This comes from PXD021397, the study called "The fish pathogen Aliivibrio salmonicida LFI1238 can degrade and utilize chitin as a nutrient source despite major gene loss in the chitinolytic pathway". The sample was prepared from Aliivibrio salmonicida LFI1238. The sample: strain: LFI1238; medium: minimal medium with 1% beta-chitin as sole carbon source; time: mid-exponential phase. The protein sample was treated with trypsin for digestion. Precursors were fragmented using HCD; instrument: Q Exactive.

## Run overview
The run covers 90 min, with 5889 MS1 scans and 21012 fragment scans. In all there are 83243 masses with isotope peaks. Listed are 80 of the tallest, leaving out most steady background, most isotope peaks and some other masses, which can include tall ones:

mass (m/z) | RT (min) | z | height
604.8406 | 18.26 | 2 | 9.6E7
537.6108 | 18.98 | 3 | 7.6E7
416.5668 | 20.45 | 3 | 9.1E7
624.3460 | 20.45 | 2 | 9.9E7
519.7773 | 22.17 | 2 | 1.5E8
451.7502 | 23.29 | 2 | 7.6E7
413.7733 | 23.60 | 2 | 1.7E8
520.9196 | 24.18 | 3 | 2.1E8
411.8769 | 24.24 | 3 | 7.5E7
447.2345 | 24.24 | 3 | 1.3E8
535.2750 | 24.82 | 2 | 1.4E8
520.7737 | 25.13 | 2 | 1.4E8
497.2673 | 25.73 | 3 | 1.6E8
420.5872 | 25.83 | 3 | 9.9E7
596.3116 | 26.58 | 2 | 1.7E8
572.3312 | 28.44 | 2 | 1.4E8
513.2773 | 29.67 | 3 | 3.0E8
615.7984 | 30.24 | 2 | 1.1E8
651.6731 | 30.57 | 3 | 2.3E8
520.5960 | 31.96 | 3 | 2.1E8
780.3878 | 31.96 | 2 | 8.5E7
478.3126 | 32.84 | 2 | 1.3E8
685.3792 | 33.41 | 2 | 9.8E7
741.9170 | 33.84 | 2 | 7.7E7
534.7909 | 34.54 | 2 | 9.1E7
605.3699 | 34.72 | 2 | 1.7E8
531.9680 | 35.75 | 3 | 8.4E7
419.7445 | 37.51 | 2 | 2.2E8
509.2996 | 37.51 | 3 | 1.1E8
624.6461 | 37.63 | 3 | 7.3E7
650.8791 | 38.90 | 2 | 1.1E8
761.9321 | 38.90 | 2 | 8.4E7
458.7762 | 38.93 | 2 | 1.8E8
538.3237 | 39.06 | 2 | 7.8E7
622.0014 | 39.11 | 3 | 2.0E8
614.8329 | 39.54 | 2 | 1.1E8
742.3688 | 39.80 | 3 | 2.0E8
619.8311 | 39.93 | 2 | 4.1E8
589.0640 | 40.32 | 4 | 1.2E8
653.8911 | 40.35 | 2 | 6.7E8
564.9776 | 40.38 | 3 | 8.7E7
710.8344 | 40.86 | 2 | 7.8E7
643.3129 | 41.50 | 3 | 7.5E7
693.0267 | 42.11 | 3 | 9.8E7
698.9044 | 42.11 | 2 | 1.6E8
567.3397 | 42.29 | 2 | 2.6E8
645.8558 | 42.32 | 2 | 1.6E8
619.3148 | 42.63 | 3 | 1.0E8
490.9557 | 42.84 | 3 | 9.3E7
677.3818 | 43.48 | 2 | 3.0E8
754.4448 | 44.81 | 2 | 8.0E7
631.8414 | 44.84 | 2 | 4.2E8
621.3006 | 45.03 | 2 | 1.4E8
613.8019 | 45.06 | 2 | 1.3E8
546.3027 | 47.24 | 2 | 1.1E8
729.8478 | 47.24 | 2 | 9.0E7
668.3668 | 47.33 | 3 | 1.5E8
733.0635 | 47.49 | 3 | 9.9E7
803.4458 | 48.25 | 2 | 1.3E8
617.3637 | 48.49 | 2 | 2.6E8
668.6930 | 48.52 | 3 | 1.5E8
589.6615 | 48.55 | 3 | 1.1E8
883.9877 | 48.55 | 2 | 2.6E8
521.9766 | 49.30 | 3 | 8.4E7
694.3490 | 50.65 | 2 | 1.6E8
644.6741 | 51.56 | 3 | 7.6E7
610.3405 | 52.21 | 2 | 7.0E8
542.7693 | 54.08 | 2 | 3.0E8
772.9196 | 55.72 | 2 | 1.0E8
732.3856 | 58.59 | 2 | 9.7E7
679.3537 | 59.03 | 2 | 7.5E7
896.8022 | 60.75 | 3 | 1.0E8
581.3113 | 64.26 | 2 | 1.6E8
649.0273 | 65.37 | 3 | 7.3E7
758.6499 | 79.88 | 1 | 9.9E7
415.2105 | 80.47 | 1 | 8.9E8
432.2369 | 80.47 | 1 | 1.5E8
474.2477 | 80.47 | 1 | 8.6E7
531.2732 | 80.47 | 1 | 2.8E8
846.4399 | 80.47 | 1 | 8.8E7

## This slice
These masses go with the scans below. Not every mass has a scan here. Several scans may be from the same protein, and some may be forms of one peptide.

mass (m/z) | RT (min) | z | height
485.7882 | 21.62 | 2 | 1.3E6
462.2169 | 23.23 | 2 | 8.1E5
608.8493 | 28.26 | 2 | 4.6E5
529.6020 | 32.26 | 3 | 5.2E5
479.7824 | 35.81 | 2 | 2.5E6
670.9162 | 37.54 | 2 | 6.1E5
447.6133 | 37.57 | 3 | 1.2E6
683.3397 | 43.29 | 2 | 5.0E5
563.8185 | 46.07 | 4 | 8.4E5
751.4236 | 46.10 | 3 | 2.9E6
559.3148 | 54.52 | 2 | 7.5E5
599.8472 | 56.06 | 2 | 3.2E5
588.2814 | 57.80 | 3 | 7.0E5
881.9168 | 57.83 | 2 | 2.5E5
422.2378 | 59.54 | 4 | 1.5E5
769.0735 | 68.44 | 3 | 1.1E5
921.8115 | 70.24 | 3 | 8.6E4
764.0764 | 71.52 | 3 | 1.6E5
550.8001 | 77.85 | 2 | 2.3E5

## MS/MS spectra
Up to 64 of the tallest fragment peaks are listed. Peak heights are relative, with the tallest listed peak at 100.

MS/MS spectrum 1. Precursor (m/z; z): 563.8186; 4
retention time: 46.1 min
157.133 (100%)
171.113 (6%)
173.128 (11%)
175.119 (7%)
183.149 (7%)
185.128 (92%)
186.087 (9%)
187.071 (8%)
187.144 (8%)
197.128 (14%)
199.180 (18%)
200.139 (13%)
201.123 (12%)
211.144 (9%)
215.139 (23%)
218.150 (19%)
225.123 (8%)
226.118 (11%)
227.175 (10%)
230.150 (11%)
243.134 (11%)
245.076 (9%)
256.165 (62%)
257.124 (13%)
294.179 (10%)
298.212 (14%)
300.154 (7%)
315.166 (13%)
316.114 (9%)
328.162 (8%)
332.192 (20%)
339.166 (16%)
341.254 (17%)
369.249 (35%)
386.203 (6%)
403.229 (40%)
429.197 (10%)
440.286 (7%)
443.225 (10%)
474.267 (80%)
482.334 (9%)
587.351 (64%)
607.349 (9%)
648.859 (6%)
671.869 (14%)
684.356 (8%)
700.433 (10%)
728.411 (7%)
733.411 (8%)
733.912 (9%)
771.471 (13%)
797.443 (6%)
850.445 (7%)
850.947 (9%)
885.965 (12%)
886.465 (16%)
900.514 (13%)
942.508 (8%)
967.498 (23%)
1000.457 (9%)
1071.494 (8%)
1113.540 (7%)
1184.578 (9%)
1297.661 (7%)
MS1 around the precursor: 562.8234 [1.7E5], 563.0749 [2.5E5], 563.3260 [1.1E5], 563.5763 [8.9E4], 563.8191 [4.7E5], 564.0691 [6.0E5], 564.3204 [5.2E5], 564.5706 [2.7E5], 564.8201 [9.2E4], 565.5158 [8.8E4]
ID: ALAIIADELEANKEAILAANAK, almost certain, 99%
From: Gamma-glutamyl phosphate reductase (proA, B6EIF2)
Assigned peaks: y2 +AK 218.15, y3 +N 332.19, y4 +A 403.23, y5 +A 474.27, y6 +L 587.35, y6(2+) 294.18, y7 +I 700.43, y8 +A 771.47, y9 +E 900.51, y12(2+) +ANK 607.35, y13(2+) +E 671.87, y14(2+) +L 728.41, y16(2+) +DE 850.45, y17(2+) +A 885.97, y18(2+) +I 942.51, b2 +AL 185.13, b3 +A 256.17, b4 +I 369.25, b5 +I 482.33, b8 +ADE 797.44, y2-18 200.14, y2-17 201.12, y3-17 315.17, y4-17 386.20, a2 157.13, a4 341.25, int. AN 186.09, int. AD 187.07, int. II-28 199.18, int. EL-28 215.14, int. EL-18 225.12, int. II 227.18, int. EL 243.13, int. DE 245.08, int. AAN 257.12, int. LAI 298.21, int. IAD 300.15, int. ADE 316.11, int. AANA 328.16, int. IADE 429.20, int. EANK 443.23, y16(2+) M+1 850.95, y17(2+) M+1 886.47

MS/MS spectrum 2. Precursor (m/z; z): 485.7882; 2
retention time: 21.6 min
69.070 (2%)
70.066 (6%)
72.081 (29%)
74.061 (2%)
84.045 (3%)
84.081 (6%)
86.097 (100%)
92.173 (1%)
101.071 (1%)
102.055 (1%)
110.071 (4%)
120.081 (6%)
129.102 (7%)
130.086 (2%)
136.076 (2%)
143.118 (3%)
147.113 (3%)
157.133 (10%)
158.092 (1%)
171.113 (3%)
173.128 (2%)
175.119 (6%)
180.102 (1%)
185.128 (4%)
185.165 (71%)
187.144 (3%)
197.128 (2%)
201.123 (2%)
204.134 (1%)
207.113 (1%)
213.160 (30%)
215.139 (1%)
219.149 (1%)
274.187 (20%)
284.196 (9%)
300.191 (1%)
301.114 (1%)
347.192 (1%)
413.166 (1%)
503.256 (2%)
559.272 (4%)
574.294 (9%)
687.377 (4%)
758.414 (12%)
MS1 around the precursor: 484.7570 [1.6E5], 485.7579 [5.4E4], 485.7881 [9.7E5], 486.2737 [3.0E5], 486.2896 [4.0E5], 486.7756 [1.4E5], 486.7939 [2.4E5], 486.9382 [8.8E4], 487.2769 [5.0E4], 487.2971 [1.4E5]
ID: LVAIANDVR, almost certain, 99%
From: Gamma-glutamyl phosphate reductase (proA, B6EIF2)
Assigned peaks: y1 +R 175.12, y2 +V 274.19, y4 +ND 503.26, y5 +A 574.29, y6 +I 687.38, y7 +A 758.41, b2 +LV 213.16, b3 +A 284.20, y1-17 158.09, a2 185.17, int. VA-28 143.12, int. AI-28 157.13, int. VA 171.11, int. AI 185.13, int. AND 301.11, imm. V 72.08, imm. L/I 86.10

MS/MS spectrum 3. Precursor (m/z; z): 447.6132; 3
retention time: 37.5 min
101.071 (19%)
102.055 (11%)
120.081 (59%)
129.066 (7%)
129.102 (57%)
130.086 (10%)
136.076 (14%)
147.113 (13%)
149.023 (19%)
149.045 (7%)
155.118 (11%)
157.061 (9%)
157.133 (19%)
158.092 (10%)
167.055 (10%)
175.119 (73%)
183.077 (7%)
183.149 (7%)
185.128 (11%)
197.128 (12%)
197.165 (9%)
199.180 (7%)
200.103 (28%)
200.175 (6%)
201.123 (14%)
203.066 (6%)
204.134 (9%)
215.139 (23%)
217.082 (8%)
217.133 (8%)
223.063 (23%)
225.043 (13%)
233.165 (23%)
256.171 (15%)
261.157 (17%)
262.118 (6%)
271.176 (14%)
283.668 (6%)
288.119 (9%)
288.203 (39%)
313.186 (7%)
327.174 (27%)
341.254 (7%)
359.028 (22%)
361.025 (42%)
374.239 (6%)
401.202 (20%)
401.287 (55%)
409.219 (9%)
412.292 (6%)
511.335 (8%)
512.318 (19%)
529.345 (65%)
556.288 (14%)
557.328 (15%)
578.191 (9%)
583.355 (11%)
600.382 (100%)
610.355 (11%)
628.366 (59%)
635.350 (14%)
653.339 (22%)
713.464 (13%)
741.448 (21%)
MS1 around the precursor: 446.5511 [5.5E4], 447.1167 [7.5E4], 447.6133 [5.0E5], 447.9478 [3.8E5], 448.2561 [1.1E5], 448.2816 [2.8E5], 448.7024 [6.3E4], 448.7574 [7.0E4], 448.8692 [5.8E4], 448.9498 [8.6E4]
ID: KVLSEALAQILR, almost certain, 99%
From: DUF3549 domain-containing protein (VSAL_I0711, B6EGW9)
Assigned peaks: y1 +R 175.12, y2 +L 288.20, y3 +I 401.29, y4 +Q 529.35, y5 +A 600.38, y6 +L 713.46, b3 +KVL 341.25, b5 +SE 557.33, b6 +A 628.37, b7 +L 741.45, y1-17 158.09, y2-17 271.18, y4-18 511.34, y4-17 512.32, y5-17 583.36, b6-18 610.36, a2 200.18, int. AL-28 157.13, int. AL 185.13, int. AQ 200.10, int. LS 201.12, int. SE 217.08, int. SEA 288.12, int. LAQ 313.19, int. LSEA 401.20, imm. Q 101.07, imm. E 102.06

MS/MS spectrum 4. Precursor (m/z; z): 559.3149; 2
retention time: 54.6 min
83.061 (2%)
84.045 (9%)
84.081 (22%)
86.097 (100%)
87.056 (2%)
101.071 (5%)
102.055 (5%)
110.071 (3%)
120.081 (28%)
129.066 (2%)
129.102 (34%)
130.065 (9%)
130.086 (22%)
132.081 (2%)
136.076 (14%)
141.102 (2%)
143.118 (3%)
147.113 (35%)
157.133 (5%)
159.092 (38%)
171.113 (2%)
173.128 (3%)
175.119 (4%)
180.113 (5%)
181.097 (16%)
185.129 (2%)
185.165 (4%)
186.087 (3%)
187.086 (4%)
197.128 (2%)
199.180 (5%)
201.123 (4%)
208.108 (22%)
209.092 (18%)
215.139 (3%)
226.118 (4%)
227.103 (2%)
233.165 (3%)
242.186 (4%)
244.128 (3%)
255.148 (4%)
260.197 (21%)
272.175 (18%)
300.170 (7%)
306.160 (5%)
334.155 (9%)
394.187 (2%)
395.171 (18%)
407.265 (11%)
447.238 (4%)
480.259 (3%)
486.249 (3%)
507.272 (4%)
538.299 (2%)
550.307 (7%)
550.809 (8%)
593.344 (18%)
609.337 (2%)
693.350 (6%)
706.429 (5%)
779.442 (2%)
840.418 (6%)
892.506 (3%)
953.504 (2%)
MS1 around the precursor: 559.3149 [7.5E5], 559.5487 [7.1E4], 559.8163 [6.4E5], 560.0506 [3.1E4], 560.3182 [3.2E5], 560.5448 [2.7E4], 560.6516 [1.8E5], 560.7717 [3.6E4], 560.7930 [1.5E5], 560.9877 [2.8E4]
ID: QPWIWFLK, almost certain, 99%
From: DUF3549 domain-containing protein (VSAL_I0711, B6EGW9)
Assigned peaks: y1 +K 147.11, y2 +L 260.20, y3 +F 407.27, y4 +W 593.34, y5 +I 706.43, y6 +W 892.51, b2 +QP 226.12, y1-18 129.10, y1-17 130.09, y2-18 242.19, b2-18 208.11, b2-17 209.09, b3-18 394.19, b3-17 395.17, b4-18 507.27, b5-18 693.35, b6-18 840.42, b7-18 953.50, a1 101.07, prec-18(2+) 550.31, int. WI-28 272.18, int. WI 300.17, int. WF-28 306.16, int. WF 334.16, int. IWF 447.24, int. WIW 486.25, imm. Q-17 84.05, imm. K-17 84.08, imm. L/I 86.10, imm. F 120.08, imm. W 159.09, prec-18(2+) M+1 550.81

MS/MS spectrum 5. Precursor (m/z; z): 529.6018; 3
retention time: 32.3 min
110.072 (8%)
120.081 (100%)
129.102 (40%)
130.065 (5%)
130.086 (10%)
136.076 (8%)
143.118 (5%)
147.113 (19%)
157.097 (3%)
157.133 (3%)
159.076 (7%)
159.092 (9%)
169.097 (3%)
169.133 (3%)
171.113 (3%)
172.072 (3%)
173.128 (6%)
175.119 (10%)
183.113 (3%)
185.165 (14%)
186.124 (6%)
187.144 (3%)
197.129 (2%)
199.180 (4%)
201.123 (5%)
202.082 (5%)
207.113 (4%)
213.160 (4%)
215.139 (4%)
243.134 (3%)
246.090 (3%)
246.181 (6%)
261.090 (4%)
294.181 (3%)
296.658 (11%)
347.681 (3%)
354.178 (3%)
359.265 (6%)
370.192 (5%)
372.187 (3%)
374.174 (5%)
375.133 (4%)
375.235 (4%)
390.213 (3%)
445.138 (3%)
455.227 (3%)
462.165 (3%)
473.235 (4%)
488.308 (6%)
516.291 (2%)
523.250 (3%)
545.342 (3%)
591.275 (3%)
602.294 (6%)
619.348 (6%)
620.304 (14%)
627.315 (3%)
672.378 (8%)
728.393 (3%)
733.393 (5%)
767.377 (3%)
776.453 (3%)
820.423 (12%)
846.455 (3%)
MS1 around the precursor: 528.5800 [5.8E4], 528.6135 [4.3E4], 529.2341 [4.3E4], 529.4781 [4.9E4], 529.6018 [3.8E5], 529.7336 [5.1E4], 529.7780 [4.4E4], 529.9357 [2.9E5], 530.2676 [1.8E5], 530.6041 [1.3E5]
ID: GGKETFFSNMELVK, almost certain, 99%
From: Gamma-glutamyl phosphate reductase (proA, B6EIF2)
Assigned peaks: y1 +K 147.11, y2 +V 246.18, y3 +L 359.27, y4 +E 488.31, y5 +M 619.35, y6 +N 733.39, y7 +S 820.42, b4 372.19, b5 +T 473.24, b6 +F 620.30, b7 +F 767.38, y1-18 129.10, y1-17 130.09, b4-18 354.18, b5-18 455.23, b6-18 602.29, int. LV-28 185.17, int. GK 186.12, int. SN 202.08, int. LV 213.16, int. EL-28 215.14, int. EL 243.13, int. NM 246.09, int. ME 261.09, int. MEL 374.17, int. NME 375.13, int. SNME 462.17, imm. F 120.08

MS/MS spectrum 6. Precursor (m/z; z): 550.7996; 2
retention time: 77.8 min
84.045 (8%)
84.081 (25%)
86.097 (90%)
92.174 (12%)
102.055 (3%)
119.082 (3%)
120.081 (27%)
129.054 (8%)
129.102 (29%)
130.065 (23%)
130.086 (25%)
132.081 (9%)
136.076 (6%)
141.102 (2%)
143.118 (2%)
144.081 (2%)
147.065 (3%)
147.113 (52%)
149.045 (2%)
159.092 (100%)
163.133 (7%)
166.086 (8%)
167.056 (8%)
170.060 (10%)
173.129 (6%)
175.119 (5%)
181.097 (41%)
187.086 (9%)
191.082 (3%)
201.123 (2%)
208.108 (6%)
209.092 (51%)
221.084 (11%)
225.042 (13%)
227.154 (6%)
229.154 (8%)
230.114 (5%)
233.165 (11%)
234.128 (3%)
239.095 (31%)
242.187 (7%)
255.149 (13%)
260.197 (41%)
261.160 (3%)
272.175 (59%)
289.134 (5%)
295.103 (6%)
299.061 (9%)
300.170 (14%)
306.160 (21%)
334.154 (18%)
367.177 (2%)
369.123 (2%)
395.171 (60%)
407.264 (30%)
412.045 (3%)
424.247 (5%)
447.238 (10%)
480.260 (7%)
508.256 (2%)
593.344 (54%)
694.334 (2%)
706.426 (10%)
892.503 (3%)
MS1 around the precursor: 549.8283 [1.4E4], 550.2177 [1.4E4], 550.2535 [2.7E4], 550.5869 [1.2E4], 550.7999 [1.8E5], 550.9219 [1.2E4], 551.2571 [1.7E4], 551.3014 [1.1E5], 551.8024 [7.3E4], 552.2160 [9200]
Against scan 4, this peptide measures about 17.03 Da lighter. Recurring here: scan 4's y1, y2, y3, y4, y5 and y6. Shifted by that mass: scan 4's b2 to 209.09.
ID: (pyro)-QPWIWFLK, almost certain, 99%
From: DUF3549 domain-containing protein (VSAL_I0711, B6EGW9)
Assigned peaks: y1 +K 147.11, y2 +L 260.20, y3 +F 407.26, y4 +W 593.34, y5 +I 706.43, y6 +W 892.50, b2 +(pyro)-QP 209.09, b3 +W 395.17, b4 +I 508.26, b5 +W 694.33, y1-18 129.10, y1-17 130.09, y2-18 242.19, b2-18 191.08, a1 84.05, a2 181.10, a3 367.18, a4 480.26, int. FL-28 233.17, int. FL 261.16, int. WI-28 272.18, int. WI 300.17, int. WF-28 306.16, int. WF 334.15, int. IWF 447.24, imm. K-17 84.08, imm. L/I 86.10, imm. F 120.08, imm. W 159.09

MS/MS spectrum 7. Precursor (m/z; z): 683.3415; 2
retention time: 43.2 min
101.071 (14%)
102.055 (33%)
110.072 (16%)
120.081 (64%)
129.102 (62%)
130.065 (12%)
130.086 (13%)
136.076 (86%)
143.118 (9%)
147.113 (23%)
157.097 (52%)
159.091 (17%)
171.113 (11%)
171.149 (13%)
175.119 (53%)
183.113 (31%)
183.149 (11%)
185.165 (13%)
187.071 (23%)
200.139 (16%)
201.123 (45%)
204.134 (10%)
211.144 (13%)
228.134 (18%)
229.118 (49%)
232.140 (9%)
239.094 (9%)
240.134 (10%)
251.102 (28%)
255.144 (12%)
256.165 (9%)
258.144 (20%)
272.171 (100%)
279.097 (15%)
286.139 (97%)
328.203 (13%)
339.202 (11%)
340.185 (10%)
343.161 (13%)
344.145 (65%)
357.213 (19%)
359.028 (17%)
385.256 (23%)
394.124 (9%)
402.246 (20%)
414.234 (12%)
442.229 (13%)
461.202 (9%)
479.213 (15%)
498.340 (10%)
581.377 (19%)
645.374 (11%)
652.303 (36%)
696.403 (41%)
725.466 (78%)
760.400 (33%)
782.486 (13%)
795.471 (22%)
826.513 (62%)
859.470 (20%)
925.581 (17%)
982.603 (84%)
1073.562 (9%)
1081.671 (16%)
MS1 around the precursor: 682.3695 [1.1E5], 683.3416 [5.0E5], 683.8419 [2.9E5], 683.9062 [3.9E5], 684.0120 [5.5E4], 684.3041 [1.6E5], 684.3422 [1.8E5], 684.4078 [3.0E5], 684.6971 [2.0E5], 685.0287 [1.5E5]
ID: LDDYVDM(ox)IIPR, almost certain, 99%
From: Gamma-glutamyl phosphate reductase (proA, B6EIF2)
Assigned peaks: y1 +R 175.12, y2 +P 272.17, y3 +I 385.26, y4 +I 498.34, y5 +M(ox) 645.37, y6 +D 760.40, y7 +V 859.47, b2 +LD 229.12, b3 +D 344.15, y2-17 255.14, y5-64 581.38, y6-64 696.40, y7-64 795.47, y9-64 1073.56, a2 201.12, int. DDY 394.12, imm. Y 136.08

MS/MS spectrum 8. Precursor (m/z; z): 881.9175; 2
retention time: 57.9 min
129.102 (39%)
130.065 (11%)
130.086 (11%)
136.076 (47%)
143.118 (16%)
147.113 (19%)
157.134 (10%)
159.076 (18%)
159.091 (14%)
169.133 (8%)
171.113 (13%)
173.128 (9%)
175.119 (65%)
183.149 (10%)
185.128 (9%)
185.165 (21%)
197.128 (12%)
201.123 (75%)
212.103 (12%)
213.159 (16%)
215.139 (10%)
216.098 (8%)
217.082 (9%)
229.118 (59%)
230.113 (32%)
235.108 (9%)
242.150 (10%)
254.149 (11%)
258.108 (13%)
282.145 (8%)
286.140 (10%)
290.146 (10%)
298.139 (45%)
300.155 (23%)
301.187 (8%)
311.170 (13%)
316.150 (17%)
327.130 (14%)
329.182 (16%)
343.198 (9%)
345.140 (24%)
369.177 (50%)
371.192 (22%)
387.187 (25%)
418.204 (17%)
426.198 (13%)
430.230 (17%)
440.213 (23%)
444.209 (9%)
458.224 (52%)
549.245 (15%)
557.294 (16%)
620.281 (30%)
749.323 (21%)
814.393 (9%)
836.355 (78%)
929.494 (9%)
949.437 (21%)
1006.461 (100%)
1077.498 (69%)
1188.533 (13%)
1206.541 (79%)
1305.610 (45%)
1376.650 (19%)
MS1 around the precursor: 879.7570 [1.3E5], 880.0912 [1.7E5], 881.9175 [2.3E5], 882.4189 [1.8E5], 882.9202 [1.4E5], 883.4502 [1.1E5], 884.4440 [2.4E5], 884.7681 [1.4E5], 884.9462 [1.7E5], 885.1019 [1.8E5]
ID: DISAAVEAGISEAMQDR, almost certain, 99%
From: Gamma-glutamyl phosphate reductase (proA, B6EIF2)
Assigned peaks: y1 +R 175.12, y2 +D 290.15, y3 +Q 418.20, y4 +M 549.25, y5 +A 620.28, y6 +E 749.32, y7 +S 836.36, y8 +I 949.44, y9 +G 1006.46, y10 +A 1077.50, y11 +E 1206.54, y12 +V 1305.61, y13 +A 1376.65, b2 +DI 229.12, b3 +S 316.15, b4 +A 387.19, b5 +A 458.22, b6 +V 557.29, b9 +EAG 814.39, y11-18 1188.53, b3-18 298.14, b4-18 369.18, b5-18 440.21, a2 201.12, a5 430.23, int. AV-28 143.12, int. SA 159.08, int. AV 171.11, int. SAA-18 212.10, int. SE 217.08, int. SAA 230.11, int. AAV 242.15, int. EAG 258.11, int. AVE-18 282.15, int. AVE 300.16, int. SAAV 329.18, int. ISAA 343.20, int. AAVE 371.19

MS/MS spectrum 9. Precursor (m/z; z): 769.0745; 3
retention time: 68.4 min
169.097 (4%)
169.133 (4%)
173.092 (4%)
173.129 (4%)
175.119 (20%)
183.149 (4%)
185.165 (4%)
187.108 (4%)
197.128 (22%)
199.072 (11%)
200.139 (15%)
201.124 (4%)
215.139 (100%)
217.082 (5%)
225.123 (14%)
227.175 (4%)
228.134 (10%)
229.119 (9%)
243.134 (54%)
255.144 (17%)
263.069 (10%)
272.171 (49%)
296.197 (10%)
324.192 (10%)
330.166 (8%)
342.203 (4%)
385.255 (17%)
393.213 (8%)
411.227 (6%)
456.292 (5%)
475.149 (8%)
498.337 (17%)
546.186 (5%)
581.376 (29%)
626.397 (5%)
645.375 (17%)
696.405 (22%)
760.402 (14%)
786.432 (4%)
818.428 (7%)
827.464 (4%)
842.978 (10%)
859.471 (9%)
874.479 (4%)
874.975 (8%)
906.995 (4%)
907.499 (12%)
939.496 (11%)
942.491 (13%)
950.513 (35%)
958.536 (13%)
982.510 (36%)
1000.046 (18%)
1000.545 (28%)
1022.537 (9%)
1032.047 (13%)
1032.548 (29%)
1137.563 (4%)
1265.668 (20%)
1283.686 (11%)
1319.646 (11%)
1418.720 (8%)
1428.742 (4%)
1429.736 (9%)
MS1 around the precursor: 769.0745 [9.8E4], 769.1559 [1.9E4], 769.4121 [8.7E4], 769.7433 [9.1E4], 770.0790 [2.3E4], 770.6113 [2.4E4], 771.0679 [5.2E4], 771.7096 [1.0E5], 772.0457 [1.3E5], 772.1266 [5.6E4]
Relative to scan 7, this peptide measures about 939.53 Da heavier. The peaks in common include scan 7's y1, y2, y3, y4, y5, y6 and y7. Moved by the same mass: scan 7's b3 to 1283.69 (b11 here).
ID: ELVSELLRLDDYVDM(ox)IIPR, almost certain, 99%
From: Gamma-glutamyl phosphate reductase (proA, B6EIF2)
Assigned peaks: y1 +R 175.12, y2 +P 272.17, y3 +I 385.26, y4 +I 498.34, y5 +M(ox) 645.38, y6 +D 760.40, y7 +V 859.47, y8 +Y 1022.54, y9 +D 1137.56, y14(2+) 874.48, y16(2+) +SE 982.51, y17(2+) +V 1032.05, b2 +EL 243.13, b3 +V 342.20, b11 1283.69, y2-17 255.14, y5-64 581.38, y6-64 696.41, y8-64 958.54, y16-64(2+) 950.51, y17-64(2+) 1000.05, b2-18 225.12, b3-18 324.19, b4-18 411.23, b11-18 1265.67, b12-18 1428.74, a2 215.14, int. VS-18 169.10, int. VS 187.11, int. SE-18 199.07, int. LD-28 201.12, int. SE 217.08, int. LL 227.18, int. LD 229.12, int. DM(ox) 263.07, int. SEL 330.17, y14(2+) M+1 874.98, y17-64(2+) M+1 1000.55, y17(2+) M+1 1032.55

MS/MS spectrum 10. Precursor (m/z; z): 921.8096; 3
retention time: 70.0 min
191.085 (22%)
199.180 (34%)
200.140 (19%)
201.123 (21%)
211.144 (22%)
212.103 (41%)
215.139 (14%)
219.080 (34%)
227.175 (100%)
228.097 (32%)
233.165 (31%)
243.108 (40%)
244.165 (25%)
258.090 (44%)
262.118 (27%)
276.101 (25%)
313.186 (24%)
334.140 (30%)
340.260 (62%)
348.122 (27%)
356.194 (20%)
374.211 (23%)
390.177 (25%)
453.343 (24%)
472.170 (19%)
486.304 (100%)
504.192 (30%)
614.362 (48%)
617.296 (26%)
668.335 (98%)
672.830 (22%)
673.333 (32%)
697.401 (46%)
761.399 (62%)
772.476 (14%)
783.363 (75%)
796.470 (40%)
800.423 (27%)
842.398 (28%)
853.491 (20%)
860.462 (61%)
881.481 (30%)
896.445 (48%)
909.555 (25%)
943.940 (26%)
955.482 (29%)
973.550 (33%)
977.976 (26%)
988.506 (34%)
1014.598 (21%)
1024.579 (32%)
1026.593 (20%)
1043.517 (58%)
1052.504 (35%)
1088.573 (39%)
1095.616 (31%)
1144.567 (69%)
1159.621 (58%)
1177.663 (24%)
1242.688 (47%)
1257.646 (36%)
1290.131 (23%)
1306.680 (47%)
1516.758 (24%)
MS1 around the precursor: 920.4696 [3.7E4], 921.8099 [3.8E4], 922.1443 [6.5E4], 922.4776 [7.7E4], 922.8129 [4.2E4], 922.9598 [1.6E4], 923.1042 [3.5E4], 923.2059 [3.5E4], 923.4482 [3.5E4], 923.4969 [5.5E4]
ID: LAQTGDQQLFNQLFADLVM(ox)QPTLR, almost certain, 99%
From: DUF3549 domain-containing protein (VSAL_I0711, B6EGW9)
Assigned peaks: y4 486.30, y5 +Q 614.36, y6 +M(ox) 761.40, y7 +V 860.46, y8 +L 973.55, y9 +D 1088.57, y10 +A 1159.62, y11 +F 1306.68, y22(2+) 1290.13, b3 +LAQ 313.19, b8 842.40, b9 +L 955.48, y6-64 697.40, y7-64 796.47, y8-64 909.56, y9-64 1024.58, y10-64 1095.62, y11-64 1242.69, y15-17(2+) 896.45, int. FAD 334.14, int. NQL 356.19, int. FNQ 390.18

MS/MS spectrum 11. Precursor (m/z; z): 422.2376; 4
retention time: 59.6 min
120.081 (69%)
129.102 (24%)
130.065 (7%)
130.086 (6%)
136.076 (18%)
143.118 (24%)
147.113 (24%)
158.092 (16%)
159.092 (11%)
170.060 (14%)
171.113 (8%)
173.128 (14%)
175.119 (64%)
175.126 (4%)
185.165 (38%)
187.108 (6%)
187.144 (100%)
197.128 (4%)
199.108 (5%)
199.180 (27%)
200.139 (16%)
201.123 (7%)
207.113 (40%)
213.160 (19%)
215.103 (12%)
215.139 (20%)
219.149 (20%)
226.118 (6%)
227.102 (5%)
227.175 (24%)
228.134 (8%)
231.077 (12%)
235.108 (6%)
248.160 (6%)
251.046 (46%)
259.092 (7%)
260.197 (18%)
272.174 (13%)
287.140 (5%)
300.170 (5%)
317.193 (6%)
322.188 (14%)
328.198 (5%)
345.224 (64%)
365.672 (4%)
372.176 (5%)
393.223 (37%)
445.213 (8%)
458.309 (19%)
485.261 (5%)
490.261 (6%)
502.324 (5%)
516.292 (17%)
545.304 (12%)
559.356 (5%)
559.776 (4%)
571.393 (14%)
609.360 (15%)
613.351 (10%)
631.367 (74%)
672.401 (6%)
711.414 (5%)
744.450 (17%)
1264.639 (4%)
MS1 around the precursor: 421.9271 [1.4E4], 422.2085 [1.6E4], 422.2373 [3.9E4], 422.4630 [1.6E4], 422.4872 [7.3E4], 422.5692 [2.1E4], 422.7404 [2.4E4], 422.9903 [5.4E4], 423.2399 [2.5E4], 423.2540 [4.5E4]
ID: unknown

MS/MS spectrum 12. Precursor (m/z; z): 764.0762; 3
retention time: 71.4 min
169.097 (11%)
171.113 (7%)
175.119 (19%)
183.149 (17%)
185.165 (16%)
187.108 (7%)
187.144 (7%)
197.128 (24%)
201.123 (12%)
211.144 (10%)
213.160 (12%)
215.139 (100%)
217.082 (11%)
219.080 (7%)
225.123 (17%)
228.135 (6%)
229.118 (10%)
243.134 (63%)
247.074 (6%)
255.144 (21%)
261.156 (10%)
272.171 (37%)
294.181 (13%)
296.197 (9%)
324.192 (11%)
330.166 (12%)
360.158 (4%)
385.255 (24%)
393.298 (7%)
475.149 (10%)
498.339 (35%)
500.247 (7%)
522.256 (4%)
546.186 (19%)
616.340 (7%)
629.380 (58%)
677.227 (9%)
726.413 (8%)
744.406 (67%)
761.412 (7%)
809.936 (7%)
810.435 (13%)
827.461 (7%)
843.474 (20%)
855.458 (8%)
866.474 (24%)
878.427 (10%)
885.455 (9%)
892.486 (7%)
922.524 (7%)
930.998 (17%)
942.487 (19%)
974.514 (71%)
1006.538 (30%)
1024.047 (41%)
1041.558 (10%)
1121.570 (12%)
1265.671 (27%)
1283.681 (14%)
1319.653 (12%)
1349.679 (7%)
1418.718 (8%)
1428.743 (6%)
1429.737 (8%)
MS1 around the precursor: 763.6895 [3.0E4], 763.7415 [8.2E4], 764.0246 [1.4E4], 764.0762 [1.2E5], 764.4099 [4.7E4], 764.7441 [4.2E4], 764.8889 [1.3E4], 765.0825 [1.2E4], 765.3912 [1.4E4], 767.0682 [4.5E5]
ID: ELVSELLRLDDYVDMIIPR picked at isotope +1, almost certain, 99%
From: Gamma-glutamyl phosphate reductase (proA, B6EIF2)
Assigned peaks: y1 +R 175.12, y2 +P 272.17, y3 +I 385.26, y4 +I 498.34, y5 +M 629.38, y6 +D 744.41, y7 +V 843.47, y8 +Y 1006.54, y9 +D 1121.57, y11 +LD 1349.68, y13(2+) +LR 809.94, y14(2+) +L 866.47, y15(2+) +E 931.00, y16(2+) +S 974.51, y17(2+) +V 1024.05, b2 +EL 243.13, b11 1283.68, y2-17 255.14, b2-18 225.12, b3-18 324.19, b11-18 1265.67, b12-18 1428.74, a2 215.14, int. VS-18 169.10, int. IP-28 183.15, int. LV-28 185.17, int. VS 187.11, int. LD-28 201.12, int. IP 211.14, int. LV 213.16, int. SE 217.08, int. DM-28 219.08, int. LD 229.12, int. DM 247.07, int. SEL 330.17, int. DMI 360.16, int. RLDD 500.25, y13(2+) M+1 810.44, b12-18 M+1 1429.74

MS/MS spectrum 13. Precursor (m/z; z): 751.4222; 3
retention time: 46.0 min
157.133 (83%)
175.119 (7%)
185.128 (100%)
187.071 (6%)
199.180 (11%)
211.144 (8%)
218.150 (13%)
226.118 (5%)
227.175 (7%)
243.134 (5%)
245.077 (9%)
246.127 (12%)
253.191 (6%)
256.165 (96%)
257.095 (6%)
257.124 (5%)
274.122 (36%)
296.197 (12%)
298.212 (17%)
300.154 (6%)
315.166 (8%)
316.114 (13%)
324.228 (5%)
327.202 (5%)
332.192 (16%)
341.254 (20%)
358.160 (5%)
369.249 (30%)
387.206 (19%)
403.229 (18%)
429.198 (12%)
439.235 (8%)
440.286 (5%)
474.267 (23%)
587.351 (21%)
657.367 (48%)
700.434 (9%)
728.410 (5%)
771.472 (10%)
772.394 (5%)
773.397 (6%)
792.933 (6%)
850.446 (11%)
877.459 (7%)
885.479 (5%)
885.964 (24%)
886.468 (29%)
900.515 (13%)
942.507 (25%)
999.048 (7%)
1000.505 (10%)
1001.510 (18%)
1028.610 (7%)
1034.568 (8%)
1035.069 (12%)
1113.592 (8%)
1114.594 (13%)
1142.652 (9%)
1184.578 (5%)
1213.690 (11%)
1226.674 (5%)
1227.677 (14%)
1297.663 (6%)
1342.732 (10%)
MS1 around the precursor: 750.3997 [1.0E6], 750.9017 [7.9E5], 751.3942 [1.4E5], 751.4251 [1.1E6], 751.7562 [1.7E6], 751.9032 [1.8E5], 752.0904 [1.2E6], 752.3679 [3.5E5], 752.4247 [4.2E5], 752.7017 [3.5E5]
The same neutral mass as scan 1, at another charge and at about the same time. Shared peaks include scan 1's y6, y7, y8, y9, y14(2+), y16(2+), y17(2+) and y18(2+).
ID: ALAIIADELEANKEAILAANAK, almost certain, 99%
From: Gamma-glutamyl phosphate reductase (proA, B6EIF2)
Assigned peaks: y2 +AK 218.15, y3 +N 332.19, y4 +A 403.23, y5 +A 474.27, y6 +L 587.35, y7 +I 700.43, y8 +A 771.47, y9 +E 900.52, y10 +K 1028.61, y11 +N 1142.65, y12 +A 1213.69, y13 +E 1342.73, y14(2+) +L 728.41, y15(2+) +E 792.93, y16(2+) +D 850.45, y17(2+) +A 885.96, y18(2+) +I 942.51, y19(2+) +I 999.05, y20(2+) +A 1034.57, b2 +AL 185.13, b3 +A 256.17, b4 +I 369.25, y3-17 315.17, y17-17(2+) 877.46, a2 157.13, a4 341.25, int. AD 187.07, int. II-28 199.18, int. II 227.18, int. EL 243.13, int. DE 245.08, int. AAN 257.12, int. LAI 298.21, int. IAD 300.15, int. ADE 316.11, int. DEL 358.16, int. IADE 429.20, y17(2+) M+1 886.47, y20(2+) M+1 1035.07

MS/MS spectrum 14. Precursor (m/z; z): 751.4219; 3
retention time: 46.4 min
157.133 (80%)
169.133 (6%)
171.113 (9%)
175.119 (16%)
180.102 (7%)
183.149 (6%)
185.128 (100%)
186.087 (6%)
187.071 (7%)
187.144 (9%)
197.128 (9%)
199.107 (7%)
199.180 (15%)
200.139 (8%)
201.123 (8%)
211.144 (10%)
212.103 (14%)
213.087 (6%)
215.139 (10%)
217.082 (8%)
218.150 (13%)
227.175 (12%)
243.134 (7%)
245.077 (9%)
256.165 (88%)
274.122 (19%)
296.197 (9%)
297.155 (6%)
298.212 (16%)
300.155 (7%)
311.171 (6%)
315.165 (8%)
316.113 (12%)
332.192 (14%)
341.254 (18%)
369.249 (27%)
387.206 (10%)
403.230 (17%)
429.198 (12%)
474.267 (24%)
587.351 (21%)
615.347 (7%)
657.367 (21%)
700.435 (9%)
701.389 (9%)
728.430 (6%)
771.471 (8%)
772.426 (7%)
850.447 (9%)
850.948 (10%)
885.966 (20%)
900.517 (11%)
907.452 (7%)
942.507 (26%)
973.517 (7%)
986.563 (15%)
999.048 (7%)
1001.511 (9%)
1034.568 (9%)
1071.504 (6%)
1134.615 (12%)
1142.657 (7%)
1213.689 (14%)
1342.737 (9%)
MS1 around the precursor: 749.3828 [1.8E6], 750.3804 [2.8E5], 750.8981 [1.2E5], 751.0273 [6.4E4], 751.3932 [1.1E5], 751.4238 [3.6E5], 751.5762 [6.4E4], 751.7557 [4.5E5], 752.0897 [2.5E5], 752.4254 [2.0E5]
The same precursor as scan 13 and at about the same time. The peaks in common include scan 13's y11, y12, y13, y16(2+), y17(2+), y18(2+), y19(2+) and y20(2+).
ID: ALAIIADELEANKEAILAANAK, almost certain, 99%
From: Gamma-glutamyl phosphate reductase (proA, B6EIF2)
Assigned peaks: y2 +AK 218.15, y3 +N 332.19, y4 +A 403.23, y5 +A 474.27, y6 +L 587.35, y7 +I 700.44, y8 +A 771.47, y9 +E 900.52, y11 +NK 1142.66, y12 +A 1213.69, y13 +E 1342.74, y16(2+) +DEL 850.45, y17(2+) +A 885.97, y18(2+) +I 942.51, y19(2+) +I 999.05, y20(2+) +A 1034.57, b2 +AL 185.13, b3 +A 256.17, b4 +I 369.25, y2-18 200.14, y2-17 201.12, y3-17 315.17, a2 157.13, a4 341.25, int. AN 186.09, int. AD 187.07, int. II-28 199.18, int. EL-28 215.14, int. DE-28 217.08, int. II 227.18, int. EL 243.13, int. DE 245.08, int. LAI 298.21, int. IAD 300.16, int. ADE 316.11, int. IADE 429.20, y16(2+) M+1 850.95

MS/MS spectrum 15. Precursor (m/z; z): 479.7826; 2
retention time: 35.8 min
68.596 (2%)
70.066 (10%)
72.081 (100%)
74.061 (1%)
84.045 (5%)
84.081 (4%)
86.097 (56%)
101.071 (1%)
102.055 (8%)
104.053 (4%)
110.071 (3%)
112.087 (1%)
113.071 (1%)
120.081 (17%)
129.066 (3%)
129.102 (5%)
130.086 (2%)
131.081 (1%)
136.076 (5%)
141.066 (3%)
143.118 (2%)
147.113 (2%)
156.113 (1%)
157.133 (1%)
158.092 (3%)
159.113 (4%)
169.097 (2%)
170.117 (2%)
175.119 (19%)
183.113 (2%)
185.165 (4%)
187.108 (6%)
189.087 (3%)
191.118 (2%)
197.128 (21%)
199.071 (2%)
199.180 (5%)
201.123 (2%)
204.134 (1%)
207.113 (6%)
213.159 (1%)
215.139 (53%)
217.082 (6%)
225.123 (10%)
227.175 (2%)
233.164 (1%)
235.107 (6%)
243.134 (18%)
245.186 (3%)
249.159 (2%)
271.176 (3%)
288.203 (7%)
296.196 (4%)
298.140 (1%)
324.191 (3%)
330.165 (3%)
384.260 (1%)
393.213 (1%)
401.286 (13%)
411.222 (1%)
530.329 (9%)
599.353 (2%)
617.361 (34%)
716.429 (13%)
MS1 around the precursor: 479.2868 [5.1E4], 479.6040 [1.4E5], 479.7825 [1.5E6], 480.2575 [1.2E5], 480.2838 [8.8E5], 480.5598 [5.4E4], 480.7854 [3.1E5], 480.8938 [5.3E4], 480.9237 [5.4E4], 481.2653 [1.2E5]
ID: ELVSELLR, almost certain, 99%
From: Gamma-glutamyl phosphate reductase (proA, B6EIF2)
Assigned peaks: y1 +R 175.12, y2 +L 288.20, y3 +L 401.29, y4 +E 530.33, y5 +S 617.36, y6 +V 716.43, b2 +EL 243.13, y1-17 158.09, y2-17 271.18, y3-17 384.26, y5-18 599.35, b2-18 225.12, b3-18 324.19, b4-18 411.22, a1 102.06, a2 215.14, int. VS-28 159.11, int. VS-18 169.10, int. LV-28 185.17, int. VS 187.11, int. SE-28 189.09, int. SE-18 199.07, int. LL-28 199.18, int. LV 213.16, int. SE 217.08, int. LL 227.18, int. SEL 330.17, imm. V 72.08, imm. E-18 84.05, imm. L/I 86.10, imm. R-17 112.09

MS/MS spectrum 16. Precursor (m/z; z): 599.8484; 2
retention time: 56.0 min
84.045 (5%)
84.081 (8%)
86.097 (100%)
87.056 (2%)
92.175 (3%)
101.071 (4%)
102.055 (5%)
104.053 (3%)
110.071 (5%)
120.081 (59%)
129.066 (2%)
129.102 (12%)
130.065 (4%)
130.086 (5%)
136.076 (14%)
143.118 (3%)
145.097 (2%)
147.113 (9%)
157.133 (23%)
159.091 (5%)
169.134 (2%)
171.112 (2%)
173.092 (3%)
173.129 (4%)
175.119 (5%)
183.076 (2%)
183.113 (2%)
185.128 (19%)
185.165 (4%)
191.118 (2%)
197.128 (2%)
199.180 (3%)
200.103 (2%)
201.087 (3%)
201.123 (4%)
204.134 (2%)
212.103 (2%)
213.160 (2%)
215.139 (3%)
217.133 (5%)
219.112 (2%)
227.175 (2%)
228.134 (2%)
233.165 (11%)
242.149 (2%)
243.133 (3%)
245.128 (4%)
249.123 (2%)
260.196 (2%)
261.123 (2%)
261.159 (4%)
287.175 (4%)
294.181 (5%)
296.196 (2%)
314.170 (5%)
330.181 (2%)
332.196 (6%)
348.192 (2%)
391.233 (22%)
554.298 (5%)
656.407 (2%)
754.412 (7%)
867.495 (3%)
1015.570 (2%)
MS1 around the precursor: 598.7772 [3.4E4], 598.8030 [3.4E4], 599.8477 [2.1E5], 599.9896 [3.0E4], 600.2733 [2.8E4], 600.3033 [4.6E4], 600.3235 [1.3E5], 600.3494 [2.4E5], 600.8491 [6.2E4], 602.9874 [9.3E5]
ID: LAFLSLYPFK, almost certain, 99%
From: Extracellular solute-binding protein (VSAL_I1211, B6EJN1)
Assigned peaks: y1 +K 147.11, y2 +F 294.18, y3 +P 391.23, y4 +Y 554.30, y6 +SL 754.41, y7 +L 867.50, b2 +LA 185.13, b3 +F 332.20, y1-18 129.10, y1-17 130.09, a2 157.13, int. LS-28 173.13, int. LS-18 183.11, int. AF-28 191.12, int. LS 201.12, int. PF-28 217.13, int. AF 219.11, int. FL-28 233.17, int. PF 245.13, int. YP 261.12, int. FL 261.16, int. FLS-18 330.18, int. FLS 348.19, imm. K-17 84.08, imm. L/I 86.10, imm. F 120.08, imm. Y 136.08

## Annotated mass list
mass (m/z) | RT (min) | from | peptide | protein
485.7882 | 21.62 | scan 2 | LVAIANDVR | proA
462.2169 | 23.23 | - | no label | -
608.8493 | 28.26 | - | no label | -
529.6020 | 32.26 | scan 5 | GGKETFFSNMELVK | proA
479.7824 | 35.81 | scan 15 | ELVSELLR | proA
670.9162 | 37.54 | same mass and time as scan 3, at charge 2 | KVLSEALAQILR | DUF3549 domain-containing protein (B6EGW9)
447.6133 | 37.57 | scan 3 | KVLSEALAQILR | DUF3549 domain-containing protein (B6EGW9)
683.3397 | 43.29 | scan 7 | LDDYVDM(ox)IIPR | proA
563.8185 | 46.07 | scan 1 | ALAIIADELEANKEAILAANAK | proA
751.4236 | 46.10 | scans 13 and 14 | ALAIIADELEANKEAILAANAK | proA
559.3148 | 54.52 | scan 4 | QPWIWFLK | DUF3549 domain-containing protein (B6EGW9)
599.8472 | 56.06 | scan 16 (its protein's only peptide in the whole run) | LAFLSLYPFK | Extracellular solute-binding protein (B6EJN1) (rests on one peptide)
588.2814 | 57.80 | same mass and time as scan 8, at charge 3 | DISAAVEAGISEAMQDR | proA
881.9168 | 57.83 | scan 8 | DISAAVEAGISEAMQDR | proA
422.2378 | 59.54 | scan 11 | no label | -
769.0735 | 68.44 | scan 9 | ELVSELLRLDDYVDM(ox)IIPR | proA
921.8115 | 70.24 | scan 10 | LAQTGDQQLFNQLFADLVM(ox)QPTLR | DUF3549 domain-containing protein (B6EGW9)
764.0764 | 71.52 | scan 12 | ELVSELLRLDDYVDMIIPR picked at isotope +1 | proA
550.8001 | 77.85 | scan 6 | (pyro)-QPWIWFLK | DUF3549 domain-containing protein (B6EGW9)

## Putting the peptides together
- Scans 1, 2, 5, 7, 8, 9, 12, 13, 14 and 15: 7 peptides of Gamma-glutamyl phosphate reductase (proA, B6EIF2). These scans cover residues 23-61, 69-77, 140-153 and 178-196 of its 413 residues.
- Scans 3, 4, 6 and 10: 3 peptides of DUF3549 domain-containing protein (VSAL_I0711, B6EGW9). These scans cover residues 65-72, 249-260 and 294-317 of its 346 residues.